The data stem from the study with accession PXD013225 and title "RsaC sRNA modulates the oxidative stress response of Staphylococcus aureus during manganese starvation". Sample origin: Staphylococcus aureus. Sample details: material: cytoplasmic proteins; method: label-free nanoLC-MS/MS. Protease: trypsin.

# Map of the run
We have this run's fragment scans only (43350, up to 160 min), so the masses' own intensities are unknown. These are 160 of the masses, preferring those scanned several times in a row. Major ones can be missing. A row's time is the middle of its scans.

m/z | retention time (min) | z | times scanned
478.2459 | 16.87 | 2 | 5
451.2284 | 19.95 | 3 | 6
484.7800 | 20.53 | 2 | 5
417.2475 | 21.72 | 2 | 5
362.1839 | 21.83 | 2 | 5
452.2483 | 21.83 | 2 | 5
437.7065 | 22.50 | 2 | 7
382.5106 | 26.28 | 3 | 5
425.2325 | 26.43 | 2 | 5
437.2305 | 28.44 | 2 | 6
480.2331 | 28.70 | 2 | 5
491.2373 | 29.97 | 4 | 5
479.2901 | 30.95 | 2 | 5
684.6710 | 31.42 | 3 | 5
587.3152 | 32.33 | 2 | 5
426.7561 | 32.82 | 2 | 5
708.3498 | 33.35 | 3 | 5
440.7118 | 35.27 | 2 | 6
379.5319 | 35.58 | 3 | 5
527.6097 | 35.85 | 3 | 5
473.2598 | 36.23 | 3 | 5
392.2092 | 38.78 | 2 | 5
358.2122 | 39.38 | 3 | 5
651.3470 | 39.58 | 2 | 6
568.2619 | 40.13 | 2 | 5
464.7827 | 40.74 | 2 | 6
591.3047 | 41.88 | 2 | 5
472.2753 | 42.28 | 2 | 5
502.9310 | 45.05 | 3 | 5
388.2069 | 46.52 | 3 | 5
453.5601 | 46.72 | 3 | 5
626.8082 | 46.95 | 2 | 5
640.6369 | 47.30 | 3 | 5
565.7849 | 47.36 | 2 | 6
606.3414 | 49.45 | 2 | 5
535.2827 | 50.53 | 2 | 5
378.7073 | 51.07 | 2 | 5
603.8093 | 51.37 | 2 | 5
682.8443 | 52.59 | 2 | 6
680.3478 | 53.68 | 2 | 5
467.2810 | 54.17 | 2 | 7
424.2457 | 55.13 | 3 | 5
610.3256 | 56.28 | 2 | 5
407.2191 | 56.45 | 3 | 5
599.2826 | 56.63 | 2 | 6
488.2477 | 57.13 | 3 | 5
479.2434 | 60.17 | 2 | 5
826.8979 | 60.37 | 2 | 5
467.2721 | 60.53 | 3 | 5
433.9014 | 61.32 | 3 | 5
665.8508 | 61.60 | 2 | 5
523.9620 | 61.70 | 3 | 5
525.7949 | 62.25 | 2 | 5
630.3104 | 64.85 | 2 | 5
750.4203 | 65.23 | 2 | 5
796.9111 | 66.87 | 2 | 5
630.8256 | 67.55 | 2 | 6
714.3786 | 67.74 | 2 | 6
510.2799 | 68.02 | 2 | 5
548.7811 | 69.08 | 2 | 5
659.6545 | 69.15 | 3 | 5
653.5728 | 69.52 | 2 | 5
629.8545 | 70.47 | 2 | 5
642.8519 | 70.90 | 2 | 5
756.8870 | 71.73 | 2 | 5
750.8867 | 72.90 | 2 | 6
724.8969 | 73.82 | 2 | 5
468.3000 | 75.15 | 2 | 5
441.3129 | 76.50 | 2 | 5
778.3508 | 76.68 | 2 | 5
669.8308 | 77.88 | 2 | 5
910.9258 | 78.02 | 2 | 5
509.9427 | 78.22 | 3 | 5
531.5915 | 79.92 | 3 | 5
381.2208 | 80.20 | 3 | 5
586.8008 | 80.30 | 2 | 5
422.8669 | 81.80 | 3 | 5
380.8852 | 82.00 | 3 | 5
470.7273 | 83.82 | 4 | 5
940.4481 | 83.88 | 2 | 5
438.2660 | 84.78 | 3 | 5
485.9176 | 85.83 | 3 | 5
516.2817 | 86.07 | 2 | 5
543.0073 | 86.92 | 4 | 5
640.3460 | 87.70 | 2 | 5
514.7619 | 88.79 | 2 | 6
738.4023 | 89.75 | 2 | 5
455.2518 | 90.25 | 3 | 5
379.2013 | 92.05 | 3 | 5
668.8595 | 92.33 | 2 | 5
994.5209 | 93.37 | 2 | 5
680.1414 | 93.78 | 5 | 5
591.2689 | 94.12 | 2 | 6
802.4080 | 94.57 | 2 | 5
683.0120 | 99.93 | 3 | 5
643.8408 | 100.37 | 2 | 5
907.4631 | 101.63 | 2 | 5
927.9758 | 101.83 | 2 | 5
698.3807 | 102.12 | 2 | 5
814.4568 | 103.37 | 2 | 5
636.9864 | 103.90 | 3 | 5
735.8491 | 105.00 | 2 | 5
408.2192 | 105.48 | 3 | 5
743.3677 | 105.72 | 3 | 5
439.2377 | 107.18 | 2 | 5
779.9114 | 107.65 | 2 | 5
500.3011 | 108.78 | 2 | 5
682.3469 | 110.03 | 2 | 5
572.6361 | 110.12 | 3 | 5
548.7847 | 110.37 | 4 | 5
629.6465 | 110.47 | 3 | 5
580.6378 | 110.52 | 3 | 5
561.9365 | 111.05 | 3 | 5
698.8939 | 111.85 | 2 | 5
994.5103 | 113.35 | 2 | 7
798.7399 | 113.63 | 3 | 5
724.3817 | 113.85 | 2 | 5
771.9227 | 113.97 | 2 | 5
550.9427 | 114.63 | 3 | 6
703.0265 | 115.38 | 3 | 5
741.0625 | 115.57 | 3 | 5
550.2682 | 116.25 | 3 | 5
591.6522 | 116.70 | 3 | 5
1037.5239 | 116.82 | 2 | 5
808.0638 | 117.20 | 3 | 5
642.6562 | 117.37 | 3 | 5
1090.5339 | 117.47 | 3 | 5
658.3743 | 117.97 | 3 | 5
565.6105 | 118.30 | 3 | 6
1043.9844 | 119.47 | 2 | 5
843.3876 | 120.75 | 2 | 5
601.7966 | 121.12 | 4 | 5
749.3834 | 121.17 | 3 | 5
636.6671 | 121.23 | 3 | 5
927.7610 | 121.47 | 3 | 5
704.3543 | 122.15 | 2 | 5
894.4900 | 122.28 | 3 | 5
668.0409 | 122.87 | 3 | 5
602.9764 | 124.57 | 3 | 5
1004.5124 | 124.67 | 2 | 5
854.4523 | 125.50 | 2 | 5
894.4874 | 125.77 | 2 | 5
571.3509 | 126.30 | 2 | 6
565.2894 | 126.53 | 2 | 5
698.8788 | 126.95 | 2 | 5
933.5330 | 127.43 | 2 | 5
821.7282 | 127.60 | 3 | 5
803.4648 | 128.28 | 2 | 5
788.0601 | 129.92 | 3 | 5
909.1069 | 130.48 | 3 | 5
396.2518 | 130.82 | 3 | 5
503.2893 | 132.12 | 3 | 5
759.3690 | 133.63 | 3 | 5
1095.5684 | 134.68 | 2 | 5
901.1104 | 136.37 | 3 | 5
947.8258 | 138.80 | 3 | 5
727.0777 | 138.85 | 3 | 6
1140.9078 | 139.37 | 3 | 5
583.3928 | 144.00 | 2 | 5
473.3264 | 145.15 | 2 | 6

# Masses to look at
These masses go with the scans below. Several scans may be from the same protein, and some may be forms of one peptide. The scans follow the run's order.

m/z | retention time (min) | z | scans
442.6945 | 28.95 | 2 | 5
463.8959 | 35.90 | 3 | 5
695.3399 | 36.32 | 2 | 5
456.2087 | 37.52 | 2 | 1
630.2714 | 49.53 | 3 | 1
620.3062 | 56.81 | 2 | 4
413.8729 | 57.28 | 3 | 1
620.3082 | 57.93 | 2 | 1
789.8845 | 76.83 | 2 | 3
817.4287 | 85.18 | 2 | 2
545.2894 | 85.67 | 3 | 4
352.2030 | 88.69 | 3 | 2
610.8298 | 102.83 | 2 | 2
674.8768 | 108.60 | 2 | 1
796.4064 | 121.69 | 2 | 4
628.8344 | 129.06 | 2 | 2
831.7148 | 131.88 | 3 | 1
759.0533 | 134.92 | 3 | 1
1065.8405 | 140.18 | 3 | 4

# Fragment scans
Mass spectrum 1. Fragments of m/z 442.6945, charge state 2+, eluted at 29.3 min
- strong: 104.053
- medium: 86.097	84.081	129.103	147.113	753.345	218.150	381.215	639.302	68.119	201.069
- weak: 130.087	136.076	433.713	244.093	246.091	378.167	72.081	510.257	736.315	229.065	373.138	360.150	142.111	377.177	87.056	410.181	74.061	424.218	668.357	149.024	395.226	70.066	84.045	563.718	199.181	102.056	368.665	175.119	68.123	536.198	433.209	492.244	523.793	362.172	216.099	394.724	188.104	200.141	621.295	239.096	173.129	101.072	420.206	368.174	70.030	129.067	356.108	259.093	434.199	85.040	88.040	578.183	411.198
Candidates, best first:
1. MNEEYAK (firm, 99%)
Peak labels:
84.045,immonium E-H2O
84.081,immonium K-NH3
87.056,immonium N
102.056,immonium E
104.053,immonium M
129.103,y1-H2O
130.087,y1-NH3
136.076,immonium Y
147.113,y1
200.141,y2-H2O
216.099,int NE-CO
218.150,y2
229.065,b2-NH3
244.093,int NE
246.091,b2
259.093,int EE
368.174,y6-H2O²⁺
368.665,y6-NH3²⁺
373.138,int NEE
377.177,y6²⁺
381.215,y3
492.244,y4-H2O
510.257,y4
536.198,int NEEY
621.295,y5-H2O
639.302,y5
736.315,y6-NH3
753.345,y6

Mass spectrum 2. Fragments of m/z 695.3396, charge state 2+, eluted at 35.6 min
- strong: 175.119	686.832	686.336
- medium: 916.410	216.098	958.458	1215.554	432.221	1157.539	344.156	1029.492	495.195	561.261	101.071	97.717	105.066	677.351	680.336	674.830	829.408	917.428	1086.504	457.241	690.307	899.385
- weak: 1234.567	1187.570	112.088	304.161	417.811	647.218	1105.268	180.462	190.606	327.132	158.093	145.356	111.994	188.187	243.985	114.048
Candidates, best first:
1. SQQLSREEQER (firm, 99%)
Peak labels:
101.071,immonium Q
112.088,immonium R-NH3
158.093,y1-NH3
175.119,y1
216.098,b2
304.161,y2
327.132,b3-NH3
344.156,b3
432.221,y3
457.241,b4
561.261,y4
686.336,precursor-H2O²⁺
686.832,precursor-NH3²⁺
690.307,y5
829.408,b7
916.410,y7-NH3
958.458,b8
1029.492,y8-NH3
1086.504,b9
1157.539,y9-NH3
1187.570,a10
1215.554,b10

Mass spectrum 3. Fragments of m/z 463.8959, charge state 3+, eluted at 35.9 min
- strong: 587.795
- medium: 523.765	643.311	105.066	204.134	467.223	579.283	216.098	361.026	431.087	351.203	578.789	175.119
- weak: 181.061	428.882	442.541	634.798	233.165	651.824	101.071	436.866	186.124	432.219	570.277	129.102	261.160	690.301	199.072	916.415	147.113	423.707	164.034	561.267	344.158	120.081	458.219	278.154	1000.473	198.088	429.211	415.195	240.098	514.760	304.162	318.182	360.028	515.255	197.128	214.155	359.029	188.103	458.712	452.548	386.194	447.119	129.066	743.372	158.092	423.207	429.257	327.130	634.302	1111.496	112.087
Same neutral mass as scan 2, at another charge and at about the same time. Recurring here: scan 2's b2, b3, y1, y2, y3, y4 and y5.
Candidates, best first:
1. SQQLSREEQER (firm, 99%)
Peak labels:
101.071,immonium Q
112.087,immonium R-NH3
158.092,y1-NH3
175.119,y1
188.103,a2
198.088,b2-H2O
199.072,b2-NH3
216.098,b2
304.162,y2
327.130,b3-NH3
344.158,b3
415.195,y3-NH3
423.707,y6²⁺
432.219,y3
458.219,precursor-NH3³⁺
458.712,y7-NH3²⁺
467.223,y7²⁺
514.760,y8-H2O²⁺
515.255,y8-NH3²⁺
523.765,y8²⁺
561.267,y4
578.789,y9-H2O²⁺
579.283,y9-NH3²⁺
587.795,y9²⁺
643.311,y10-NH3²⁺
651.824,y10²⁺
690.301,y5
916.415,y7-NH3

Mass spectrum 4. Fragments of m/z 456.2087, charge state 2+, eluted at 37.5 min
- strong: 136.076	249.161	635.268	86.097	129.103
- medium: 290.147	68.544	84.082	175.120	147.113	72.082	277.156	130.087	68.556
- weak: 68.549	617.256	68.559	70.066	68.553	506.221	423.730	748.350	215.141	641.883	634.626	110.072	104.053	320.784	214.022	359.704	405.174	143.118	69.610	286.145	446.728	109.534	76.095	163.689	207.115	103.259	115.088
Candidates, best first:
1. YLETDDR (firm, 99%)
Peak labels:
86.097,immonium L/I
136.076,immonium Y
175.120,y1
249.161,a2
277.156,b2
290.147,y2
405.174,y3
506.221,y4
617.256,y5-H2O
635.268,y5
748.350,y6

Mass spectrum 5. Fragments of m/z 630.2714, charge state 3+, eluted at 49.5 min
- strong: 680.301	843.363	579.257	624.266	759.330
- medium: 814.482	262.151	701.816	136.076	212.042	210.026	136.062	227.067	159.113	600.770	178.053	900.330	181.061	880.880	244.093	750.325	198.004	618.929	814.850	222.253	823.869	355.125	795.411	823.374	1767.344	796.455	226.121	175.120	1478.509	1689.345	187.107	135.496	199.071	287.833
Candidates, best first:
1. QDQDTTNDKYTGMESR (firm, 99%)
Peak labels:
136.076,immonium Y
175.120,y1
227.067,b2-NH3
244.093,b2
262.151,y2
355.125,b3-NH3
579.257,y5
600.770,y10²⁺
624.266,precursor-H2O³⁺
680.301,y6
701.816,y12²⁺
750.325,y13-H2O²⁺
759.330,y13²⁺
814.850,y14-NH3²⁺
823.374,y14²⁺
823.869,y14²⁺ M+1
843.363,y7
880.880,y15²⁺
900.330,b8-H2O

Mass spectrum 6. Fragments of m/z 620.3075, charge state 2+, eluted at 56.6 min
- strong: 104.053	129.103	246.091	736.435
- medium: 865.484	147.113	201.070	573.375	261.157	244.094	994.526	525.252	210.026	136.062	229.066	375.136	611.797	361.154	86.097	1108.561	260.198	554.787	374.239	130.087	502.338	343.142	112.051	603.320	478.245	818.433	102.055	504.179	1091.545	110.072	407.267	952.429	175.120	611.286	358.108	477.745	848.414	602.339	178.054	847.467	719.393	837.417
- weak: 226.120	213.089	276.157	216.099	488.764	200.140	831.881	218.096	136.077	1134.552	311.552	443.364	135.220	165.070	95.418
Relative to scan 1, the neutral mass is about 355.23 Da heavier. The peaks in common include that scan's b2 and y1. Shifted by that mass: that scan's y2 to 573.375 (y5 here), y3 to 736.435 (y6 here), y4 to 865.484 (y7 here), y5 to 994.526 (y8 here), y6 to 1108.561 (y9 here).
Candidates, best first:
1. MNEEYAKLNK (firm, 99%)
Peak labels:
86.097,immonium L/I
102.055,immonium E
104.053,immonium M
129.103,y1-H2O
130.087,y1-NH3
136.077,immonium Y
147.113,y1
200.140,int AK
216.099,int NE-CO
218.096,a2
229.066,b2-NH3
244.094,int NE
246.091,b2
261.157,y2
358.108,b3-NH3
374.239,y3
375.136,b3
488.764,y8-H2O²⁺
502.338,y4
504.179,b4
554.787,y9²⁺
573.375,y5
611.797,precursor-NH3²⁺
736.435,y6
847.467,y7-H2O
865.484,y7
994.526,y8
1091.545,y9-NH3
1108.561,y9

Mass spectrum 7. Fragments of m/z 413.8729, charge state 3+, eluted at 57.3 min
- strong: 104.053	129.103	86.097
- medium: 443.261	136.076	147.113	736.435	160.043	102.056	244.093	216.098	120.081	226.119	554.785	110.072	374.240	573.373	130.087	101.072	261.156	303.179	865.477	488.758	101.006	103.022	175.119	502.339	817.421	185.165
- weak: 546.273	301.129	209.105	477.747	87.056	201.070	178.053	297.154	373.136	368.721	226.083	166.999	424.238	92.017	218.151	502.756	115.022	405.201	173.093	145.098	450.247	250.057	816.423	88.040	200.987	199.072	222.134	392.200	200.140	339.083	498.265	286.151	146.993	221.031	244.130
Same neutral mass as scan 6, at another charge. Shared peaks include scan 6's y1, y2, y3, y4, y5, y6, y7 and y9²⁺.
Candidates, best first:
1. MNEEYAKLNK (firm, 99%)
Peak labels:
86.097,immonium L/I
87.056,immonium N
102.056,immonium E
104.053,immonium M
129.103,y1-H2O
130.087,y1-NH3
136.076,immonium Y
147.113,y1
200.140,int AK
216.098,int NE-CO
226.083,int NE-H2O
244.093,int NE
244.130,y2-NH3
261.156,y2
368.721,y6²⁺
373.136,int NEE
374.240,y3
424.238,y7-H2O²⁺
488.758,y8-H2O²⁺
502.339,y4
546.273,y9-NH3²⁺
554.785,y9²⁺
573.373,y5
736.435,y6
865.477,y7

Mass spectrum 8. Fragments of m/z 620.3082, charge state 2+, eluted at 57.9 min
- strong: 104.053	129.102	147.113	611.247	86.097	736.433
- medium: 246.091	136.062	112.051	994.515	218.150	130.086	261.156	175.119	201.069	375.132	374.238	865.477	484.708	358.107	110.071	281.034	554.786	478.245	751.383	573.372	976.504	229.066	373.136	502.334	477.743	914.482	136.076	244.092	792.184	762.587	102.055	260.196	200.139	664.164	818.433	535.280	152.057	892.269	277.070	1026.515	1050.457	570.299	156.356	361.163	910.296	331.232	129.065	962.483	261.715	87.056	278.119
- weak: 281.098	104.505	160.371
Same precursor as scan 6. Recurring here: that scan's y2, y3, y4, y5, y6, y7, y8 and y9²⁺.
Candidates, best first:
1. MNEEYAKLNK (firm, 99%)
Peak labels:
86.097,immonium L/I
87.056,immonium N
102.055,immonium E
104.053,immonium M
129.102,y1-H2O
130.086,y1-NH3
136.076,immonium Y
147.113,y1
200.139,int AK
229.066,b2-NH3
244.092,int NE
246.091,b2
261.156,y2
358.107,b3-NH3
373.136,int NEE
374.238,y3
375.132,b3
502.334,y4
554.786,y9²⁺
573.372,y5
736.433,y6
865.477,y7
976.504,y8-H2O
994.515,y8

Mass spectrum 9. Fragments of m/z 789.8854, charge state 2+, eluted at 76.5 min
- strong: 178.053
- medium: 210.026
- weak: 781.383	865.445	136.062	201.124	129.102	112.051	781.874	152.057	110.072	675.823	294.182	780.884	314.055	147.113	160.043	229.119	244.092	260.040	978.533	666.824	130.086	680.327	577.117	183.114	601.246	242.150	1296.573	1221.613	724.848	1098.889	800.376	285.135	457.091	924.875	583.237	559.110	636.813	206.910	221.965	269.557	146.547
Candidates, best first:
1. EVENELGKEEQFK (firm, 99%)
Peak labels:
129.102,y1-H2O
130.086,y1-NH3
147.113,y1
201.124,a2
229.119,b2
294.182,y2
583.237,b5-H2O
601.246,b5
666.824,y11-H2O²⁺
675.823,y11²⁺
680.327,y5
780.884,precursor-H2O²⁺
781.383,precursor-NH3²⁺
865.445,y7
978.533,y8
1221.613,y10

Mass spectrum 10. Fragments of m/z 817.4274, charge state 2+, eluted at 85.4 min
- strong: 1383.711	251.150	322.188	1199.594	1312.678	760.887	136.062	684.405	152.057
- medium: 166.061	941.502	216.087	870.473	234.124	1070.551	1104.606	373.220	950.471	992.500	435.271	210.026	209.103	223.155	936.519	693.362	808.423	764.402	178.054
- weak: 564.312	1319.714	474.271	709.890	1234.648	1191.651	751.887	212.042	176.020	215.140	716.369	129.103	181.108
Candidates, best first:
1. IHAIEEAGEPLTPTR (firm, 99%)
Peak labels:
181.108,int HA-CO
209.103,int HA
215.140,int LT
223.155,a2
251.150,b2
322.188,b3
373.220,y3
435.271,b4
474.271,y4
564.312,b5
684.405,y6
693.362,b6
751.887,y14-H2O²⁺
760.887,y14²⁺
764.402,b7
808.423,precursor-H2O²⁺
870.473,y8
941.502,y9
950.471,b9
1070.551,y10
1199.594,y11
1312.678,y12
1383.711,y13

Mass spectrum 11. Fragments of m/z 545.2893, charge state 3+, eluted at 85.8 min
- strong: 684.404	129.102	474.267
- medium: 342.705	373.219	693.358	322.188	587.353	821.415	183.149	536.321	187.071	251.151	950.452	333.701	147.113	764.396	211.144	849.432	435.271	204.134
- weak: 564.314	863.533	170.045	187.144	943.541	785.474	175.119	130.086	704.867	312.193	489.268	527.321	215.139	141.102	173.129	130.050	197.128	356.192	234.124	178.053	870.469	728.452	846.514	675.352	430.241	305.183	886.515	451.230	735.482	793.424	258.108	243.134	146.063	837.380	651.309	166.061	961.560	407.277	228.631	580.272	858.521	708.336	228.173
The same neutral mass as scan 10, at another charge and at about the same time. The peaks in common include scan 10's b5, b6, b7, b9, y3, y4, y6 and y8.
Candidates, best first:
1. IHAIEEAGEPLTPTR (firm, 99%)
Peak labels:
175.119,y1
183.149,int PL-CO
187.071,int GE
187.144,int LT-CO
197.128,int LT-H2O
211.144,int PL
215.139,int LT
228.631,y4-H2O²⁺
243.134,int IE
251.151,b2
258.108,int EAG
312.193,int PLT
322.188,b3
333.701,y6-H2O²⁺
342.705,y6²⁺
356.192,y3-NH3
373.219,y3
407.277,a4
435.271,b4
451.230,int HAIE
474.267,y4
536.321,a5
564.314,b5
587.353,y5
675.352,b6-H2O
684.404,y6
693.358,b6
764.396,b7
793.424,a8
821.415,b8
870.469,y8
950.452,b9

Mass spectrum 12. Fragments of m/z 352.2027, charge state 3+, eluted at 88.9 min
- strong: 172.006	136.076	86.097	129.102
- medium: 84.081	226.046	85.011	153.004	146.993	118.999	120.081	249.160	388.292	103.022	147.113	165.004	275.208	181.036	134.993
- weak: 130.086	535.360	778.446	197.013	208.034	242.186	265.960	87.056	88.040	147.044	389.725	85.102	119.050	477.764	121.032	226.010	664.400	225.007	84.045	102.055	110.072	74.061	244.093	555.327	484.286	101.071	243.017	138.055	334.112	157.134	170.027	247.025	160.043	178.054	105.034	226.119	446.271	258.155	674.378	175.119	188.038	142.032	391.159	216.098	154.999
Candidates, best first:
1. YINEFLKK (firm, 99%)
Peak labels:
74.061,y1²⁺
84.045,immonium E-H2O
84.081,immonium K-NH3
86.097,immonium L/I
87.056,immonium N
102.055,immonium E
120.081,immonium F
129.102,y1-H2O
130.086,y1-NH3
136.076,immonium Y
147.113,y1
249.160,a2
275.208,y2
388.292,y3
389.725,y6²⁺
391.159,int NEF
446.271,y7²⁺
535.360,y4
664.400,y5
778.446,y6

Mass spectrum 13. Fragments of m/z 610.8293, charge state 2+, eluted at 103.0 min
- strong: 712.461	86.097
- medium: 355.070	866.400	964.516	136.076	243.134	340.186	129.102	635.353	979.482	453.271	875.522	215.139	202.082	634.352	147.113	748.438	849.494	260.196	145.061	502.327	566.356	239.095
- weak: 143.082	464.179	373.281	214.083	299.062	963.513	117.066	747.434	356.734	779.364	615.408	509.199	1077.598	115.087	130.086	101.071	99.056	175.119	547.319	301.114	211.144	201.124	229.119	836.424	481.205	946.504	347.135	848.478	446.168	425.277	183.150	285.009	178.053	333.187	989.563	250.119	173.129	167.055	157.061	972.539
Candidates, best first:
1. GSSNYPIEILK (firm, 99%)
Peak labels:
86.097,immonium L/I
117.066,a2
129.102,y1-H2O
130.086,y1-NH3
136.076,immonium Y
145.061,b2
147.113,y1
214.083,b3-H2O
260.196,y2
340.186,int PIE
356.734,y6²⁺
373.281,y3
453.271,int PIEI
481.205,a5
502.327,y4
509.199,b5
566.356,int PIEIL
615.408,y5
712.461,y6
875.522,y7
972.539,y8-NH3
989.563,y8
Further peaks fit a co-eluting peptide: AAIDTLSTLTGR, 2+, precursor 609.84. Ions: b2 143.082, y1 175.119, y3 333.187, y5 547.319, y6 634.352, y7 747.434, y8 848.478, y9 963.513

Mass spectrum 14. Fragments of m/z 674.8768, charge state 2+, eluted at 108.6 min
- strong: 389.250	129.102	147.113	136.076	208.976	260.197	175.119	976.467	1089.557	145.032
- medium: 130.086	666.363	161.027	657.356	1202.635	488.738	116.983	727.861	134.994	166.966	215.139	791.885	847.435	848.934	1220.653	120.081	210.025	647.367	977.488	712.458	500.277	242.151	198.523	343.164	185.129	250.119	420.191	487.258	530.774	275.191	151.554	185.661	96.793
Compared with scan 13, the neutral mass is about 128.10 Da heavier. Recurring here: scan 13's y1, y2 and y6.
Candidates, best first:
1. KGSSNYPIEILK (firm, 99%)
Peak labels:
129.102,y1-H2O
130.086,y1-NH3
136.076,immonium Y
147.113,y1
260.197,y2
343.164,b4-NH3
488.738,b9²⁺
666.363,precursor-NH3²⁺
712.458,y6
847.435,b8
976.467,b9
1089.557,b10
1202.635,b11
1220.653,y11

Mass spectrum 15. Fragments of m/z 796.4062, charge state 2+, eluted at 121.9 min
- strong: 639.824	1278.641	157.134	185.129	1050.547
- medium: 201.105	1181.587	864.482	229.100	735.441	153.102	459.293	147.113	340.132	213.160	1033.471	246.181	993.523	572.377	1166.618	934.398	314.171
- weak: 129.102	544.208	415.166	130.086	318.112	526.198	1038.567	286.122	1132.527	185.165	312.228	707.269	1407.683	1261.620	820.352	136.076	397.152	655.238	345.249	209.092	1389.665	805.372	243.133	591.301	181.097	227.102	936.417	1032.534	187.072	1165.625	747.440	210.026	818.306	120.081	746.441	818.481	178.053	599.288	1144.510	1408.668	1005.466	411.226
Candidates, best first:
1. ALEPMGEEYLNVVK (firm, 99%)
Peak labels:
129.102,y1-H2O
130.086,y1-NH3
136.076,immonium Y
147.113,y1
157.134,a2
185.129,b2
187.072,int GE
201.105,int PM-CO
209.092,int EP-H2O
227.102,int EP
229.100,int PM
243.133,int LE
246.181,y2
286.122,int PMG
314.171,b3
318.112,int MGE
345.249,y3
411.226,b4
415.166,int EPMG
459.293,y4
544.208,int PMGEE
572.377,y5
591.301,y10²⁺
599.288,b6
639.824,y11²⁺
707.269,int PMGEEY
735.441,y6
864.482,y7
993.523,y8
1032.534,y9-H2O
1050.547,y9
1181.587,y10
1261.620,y11-NH3
1278.641,y11
1389.665,y12-H2O
1407.683,y12

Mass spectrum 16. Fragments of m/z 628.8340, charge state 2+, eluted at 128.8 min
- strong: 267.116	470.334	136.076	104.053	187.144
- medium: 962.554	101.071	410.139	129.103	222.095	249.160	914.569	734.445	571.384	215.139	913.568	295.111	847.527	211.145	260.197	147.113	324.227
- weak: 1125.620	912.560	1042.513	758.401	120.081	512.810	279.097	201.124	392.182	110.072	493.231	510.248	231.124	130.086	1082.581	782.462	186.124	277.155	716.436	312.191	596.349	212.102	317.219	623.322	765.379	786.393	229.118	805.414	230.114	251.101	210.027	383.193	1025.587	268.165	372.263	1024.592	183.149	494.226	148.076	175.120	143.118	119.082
Candidates, best first:
1. MYDLYTPLIK (tentative, 50%)
2. MYDIYTPLIK (tentative, 50%)
Leucine and isoleucine cannot be told apart here.
Peak labels for the first candidate:
104.053,immonium M
129.103,y1-H2O
130.086,y1-NH3
136.076,immonium Y
147.113,y1
183.149,int PL-CO
201.124,int DL-CO
211.145,int PL
229.118,int DL
249.160,int LY-CO
251.101,int YD-CO
260.197,y2
267.116,a2
277.155,int LY
279.097,int YD
295.111,b2
312.191,int TPL
324.227,int PLI
392.182,int YDL
410.139,b3
470.334,y4
493.231,int DLYT
571.384,y5
716.436,y6-H2O
734.445,y6
847.527,y7
962.554,y8
1125.620,y9

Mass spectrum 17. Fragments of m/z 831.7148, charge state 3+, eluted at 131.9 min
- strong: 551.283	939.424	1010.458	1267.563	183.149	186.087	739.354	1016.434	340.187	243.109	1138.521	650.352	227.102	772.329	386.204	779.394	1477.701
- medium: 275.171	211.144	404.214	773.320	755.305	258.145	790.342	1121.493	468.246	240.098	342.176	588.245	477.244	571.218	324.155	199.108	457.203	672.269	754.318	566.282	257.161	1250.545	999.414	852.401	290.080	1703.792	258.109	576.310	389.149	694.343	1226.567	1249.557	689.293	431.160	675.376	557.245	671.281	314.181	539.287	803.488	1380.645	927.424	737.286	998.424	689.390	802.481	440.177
Candidates, best first:
1. NAGVDMTTPEPIEQAC(+57.02)EVFEQK (firm, 99%)
Peak labels:
183.149,int PI-CO
186.087,b2
199.108,int TP
211.144,int PI
227.102,int PE
240.098,int EQ-H2O
243.109,b3
257.161,y2-H2O
258.109,int EQ
258.145,y2-NH3
275.171,y2
290.080,int C(+57.02)E
314.181,a4
324.155,int PEP
340.187,int EPI
342.176,b4
386.204,y3-H2O
389.149,int C(+57.02)EV
404.214,y3
440.177,b5-NH3
457.203,b5
468.246,int PIEQ
539.287,int PIEQA
551.283,y4
566.282,int PEPIE
571.218,b6-NH3
588.245,b6
650.352,y5
671.281,b7-H2O
672.269,b7-NH3
689.293,b7
694.343,int PEPIEQ
739.354,y12²⁺
772.329,b8-H2O
773.320,b8-NH3
779.394,y6
790.342,b8
852.401,y14²⁺
939.424,y7
998.424,b10-H2O
999.414,b10-NH3
1010.458,y8
1016.434,b10
1121.493,y9-NH3
1138.521,y9
1226.567,b12
1249.557,y10-H2O
1250.545,y10-NH3
1267.563,y10
1380.645,y11
1477.701,y12
1703.792,y14
Further peaks fit a co-eluting peptide: QAMKDAGLTNSDIDEVILVGGSTR, 3+, precursor 830.76. Ions: y5 477.244, y6 576.310, y7 689.390, y8 802.481

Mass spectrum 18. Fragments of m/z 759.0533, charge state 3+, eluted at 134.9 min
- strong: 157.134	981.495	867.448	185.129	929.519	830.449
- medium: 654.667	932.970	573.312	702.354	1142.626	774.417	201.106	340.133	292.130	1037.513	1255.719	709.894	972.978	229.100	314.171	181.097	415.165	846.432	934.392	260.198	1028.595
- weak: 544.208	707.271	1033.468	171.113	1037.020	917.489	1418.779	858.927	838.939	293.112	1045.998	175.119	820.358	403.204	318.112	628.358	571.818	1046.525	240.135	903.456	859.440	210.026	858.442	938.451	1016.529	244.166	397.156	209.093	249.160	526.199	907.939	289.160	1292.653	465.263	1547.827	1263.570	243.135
Against scan 15, this peptide measures about 683.34 Da heavier. The peaks in common include scan 15's b2 and b3. Shifted by that mass: scan 15's y1 to 830.449 (y7 here), y2 to 929.519 (y8 here), y3 to 1028.595 (y9 here), y4 to 1142.626 (y10 here), y5 to 1255.719 (y11 here).
Candidates, best first:
1. ALEPMGEEYLNVVKEGLNNR (firm, 99%)
Peak labels:
157.134,a2
171.113,int GL
175.119,y1
185.129,b2
201.106,int PM-CO
229.100,int PM
243.135,int LE
289.160,y2
293.112,int EY
314.171,b3
318.112,int MGE
403.204,y3
415.165,int EPMG
465.263,y8²⁺
544.208,int PMGEE
571.818,y10²⁺
573.312,y5
628.358,y11²⁺
654.667,y17³⁺
702.354,y6
707.271,int PMGEEY
709.894,y12²⁺
774.417,y13²⁺
830.449,y7
838.939,y14²⁺
858.442,y15-H2O²⁺
858.927,y15-NH3²⁺
867.448,y15²⁺
929.519,y8
932.970,y16²⁺
972.978,y17-NH3²⁺
981.495,y17²⁺
1028.595,y9
1037.020,y18-H2O²⁺
1037.513,y18-NH3²⁺
1142.626,y10
1255.719,y11
1418.779,y12
1547.827,y13

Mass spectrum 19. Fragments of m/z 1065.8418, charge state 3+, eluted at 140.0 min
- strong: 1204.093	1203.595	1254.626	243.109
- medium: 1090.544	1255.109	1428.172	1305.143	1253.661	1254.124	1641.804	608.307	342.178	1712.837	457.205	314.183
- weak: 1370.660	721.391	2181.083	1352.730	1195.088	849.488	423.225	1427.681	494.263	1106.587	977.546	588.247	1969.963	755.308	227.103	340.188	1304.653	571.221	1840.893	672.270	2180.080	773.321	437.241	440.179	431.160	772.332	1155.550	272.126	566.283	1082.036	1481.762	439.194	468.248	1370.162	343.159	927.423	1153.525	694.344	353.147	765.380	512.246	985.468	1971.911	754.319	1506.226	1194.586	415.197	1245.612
Compared with scan 17, this peptide measures about 702.38 Da heavier. The peaks in common include scan 17's b3, b4, b5 and b6. Shifted by that mass: that scan's y2 to 977.546 (y8 here), y3 to 1106.587 (y9 here), y4 to 1253.661 (y10 here), y5 to 1352.730 (y11 here), y6 to 1481.762 (y12 here).
Candidates, best first:
1. NAGVDMTTPEPIEQAC(+57.02)EVFEQKLNAFEK (firm, 99%)
Peak labels:
227.103,int PE
243.109,b3
272.126,int GVD
314.183,a4
340.188,int EPI
342.178,b4
423.225,y3
437.241,int PEPI
439.194,b5-H2O
440.179,b5-NH3
457.205,b5
468.248,int PIEQ
494.263,y4
566.283,int PEPIE
571.221,b6-NH3
588.247,b6
608.307,y5
672.270,b7-NH3
694.344,int PEPIEQ
721.391,y6
772.332,b8-H2O
773.321,b8-NH3
849.488,y7
977.546,y8
985.468,y16²⁺
1082.036,y18-NH3²⁺
1090.544,y18²⁺
1106.587,y9
1194.586,y20-H2O²⁺
1195.088,y20-NH3²⁺
1203.595,y20²⁺
1204.093,y20²⁺ M+1
1245.612,y21-NH3²⁺
1253.661,y10
1254.124,y21²⁺
1254.626,y21²⁺ M+1
1304.653,y22²⁺
1305.143,y22²⁺ M+1
1352.730,y11
1370.162,y23²⁺
1370.660,y23²⁺ M+1
1427.681,y24²⁺
1428.172,y24²⁺ M+1
1481.762,y12
1641.804,y13
1712.837,y14
1840.893,y15
1969.963,y16
2180.080,y18
2181.083,y18 M+1

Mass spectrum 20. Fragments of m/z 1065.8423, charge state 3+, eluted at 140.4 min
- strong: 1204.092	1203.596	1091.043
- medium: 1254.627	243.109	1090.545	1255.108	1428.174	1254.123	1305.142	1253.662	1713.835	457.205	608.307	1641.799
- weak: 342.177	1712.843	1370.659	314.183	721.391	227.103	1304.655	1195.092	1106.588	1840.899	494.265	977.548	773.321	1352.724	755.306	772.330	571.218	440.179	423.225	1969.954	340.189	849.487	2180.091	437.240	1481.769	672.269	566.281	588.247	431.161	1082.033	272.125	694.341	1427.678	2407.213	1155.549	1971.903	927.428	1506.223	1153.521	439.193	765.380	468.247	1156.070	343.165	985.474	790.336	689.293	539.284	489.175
Same precursor as scan 19 and at about the same time. Shared peaks include that scan's y16, y16²⁺, y18, y18²⁺, y20²⁺, y21²⁺, y22²⁺ and y24²⁺.
Candidates, best first:
1. NAGVDMTTPEPIEQAC(+57.02)EVFEQKLNAFEK (firm, 99%)
Peak labels:
227.103,int PE
243.109,b3
272.125,int GVD
314.183,a4
340.189,int EPI
342.177,b4
343.165,int AGVD
423.225,y3
437.240,int PEPI
439.193,b5-H2O
440.179,b5-NH3
457.205,b5
468.247,int PIEQ
489.175,int EQAC(+57.02)
494.265,y4
539.284,int PIEQA
566.281,int PEPIE
571.218,b6-NH3
588.247,b6
608.307,y5
672.269,b7-NH3
689.293,b7
694.341,int PEPIEQ
721.391,y6
772.330,b8-H2O
773.321,b8-NH3
790.336,b8
849.487,y7
977.548,y8
985.474,y16²⁺
1082.033,y18-NH3²⁺
1090.545,y18²⁺
1091.043,y18²⁺ M+1
1106.588,y9
1195.092,y20-NH3²⁺
1203.596,y20²⁺
1204.092,y20²⁺ M+1
1253.662,y10
1254.123,y21²⁺
1254.627,y21²⁺ M+1
1304.655,y22²⁺
1352.724,y11
1427.678,y24²⁺
1481.769,y12
1641.799,y13
1712.843,y14
1713.835,y14 M+1
1840.899,y15
1969.954,y16
2180.091,y18

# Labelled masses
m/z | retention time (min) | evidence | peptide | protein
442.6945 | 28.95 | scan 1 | MNEEYAK | pepF
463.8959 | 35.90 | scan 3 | SQQLSREEQER | pepF
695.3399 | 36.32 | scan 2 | SQQLSREEQER | pepF
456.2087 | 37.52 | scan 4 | YLETDDR | pepF
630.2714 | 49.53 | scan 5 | QDQDTTNDKYTGMESR | pepF
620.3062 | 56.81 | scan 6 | MNEEYAKLNK | pepF
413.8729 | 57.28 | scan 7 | MNEEYAKLNK | pepF
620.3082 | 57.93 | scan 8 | MNEEYAKLNK | pepF
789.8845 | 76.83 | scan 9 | EVENELGKEEQFK | pepF
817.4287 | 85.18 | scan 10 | IHAIEEAGEPLTPTR | pepF
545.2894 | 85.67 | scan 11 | IHAIEEAGEPLTPTR | pepF
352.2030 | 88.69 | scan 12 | YINEFLKK | pepF
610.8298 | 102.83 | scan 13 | GSSNYPIEILK | pepF
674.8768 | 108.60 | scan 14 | KGSSNYPIEILK | pepF
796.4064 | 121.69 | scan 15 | ALEPMGEEYLNVVK | pepF
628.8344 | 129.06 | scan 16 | MYDLYTPLIK (I or L uncertain) | pepF
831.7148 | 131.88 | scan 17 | NAGVDMTTPEPIEQAC(+57.02)EVFEQK | pepF
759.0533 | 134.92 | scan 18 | ALEPMGEEYLNVVKEGLNNR | pepF
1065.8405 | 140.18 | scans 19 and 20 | NAGVDMTTPEPIEQAC(+57.02)EVFEQKLNAFEK | pepF

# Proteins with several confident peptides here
- Scans 1, 2, 3, 4, 5, 6, 7, 8, 9, 10, 11, 12, 13, 14, 15, 16, 17, 18, 19 and 20: 15 peptides of Oligopeptidase F (pepF, A0A0D6GH02). These scans cover residues 2-12, 37-49, 84-99, 207-213, 304-313, 331-350, 471-495 and 552-598 of its 602 residues.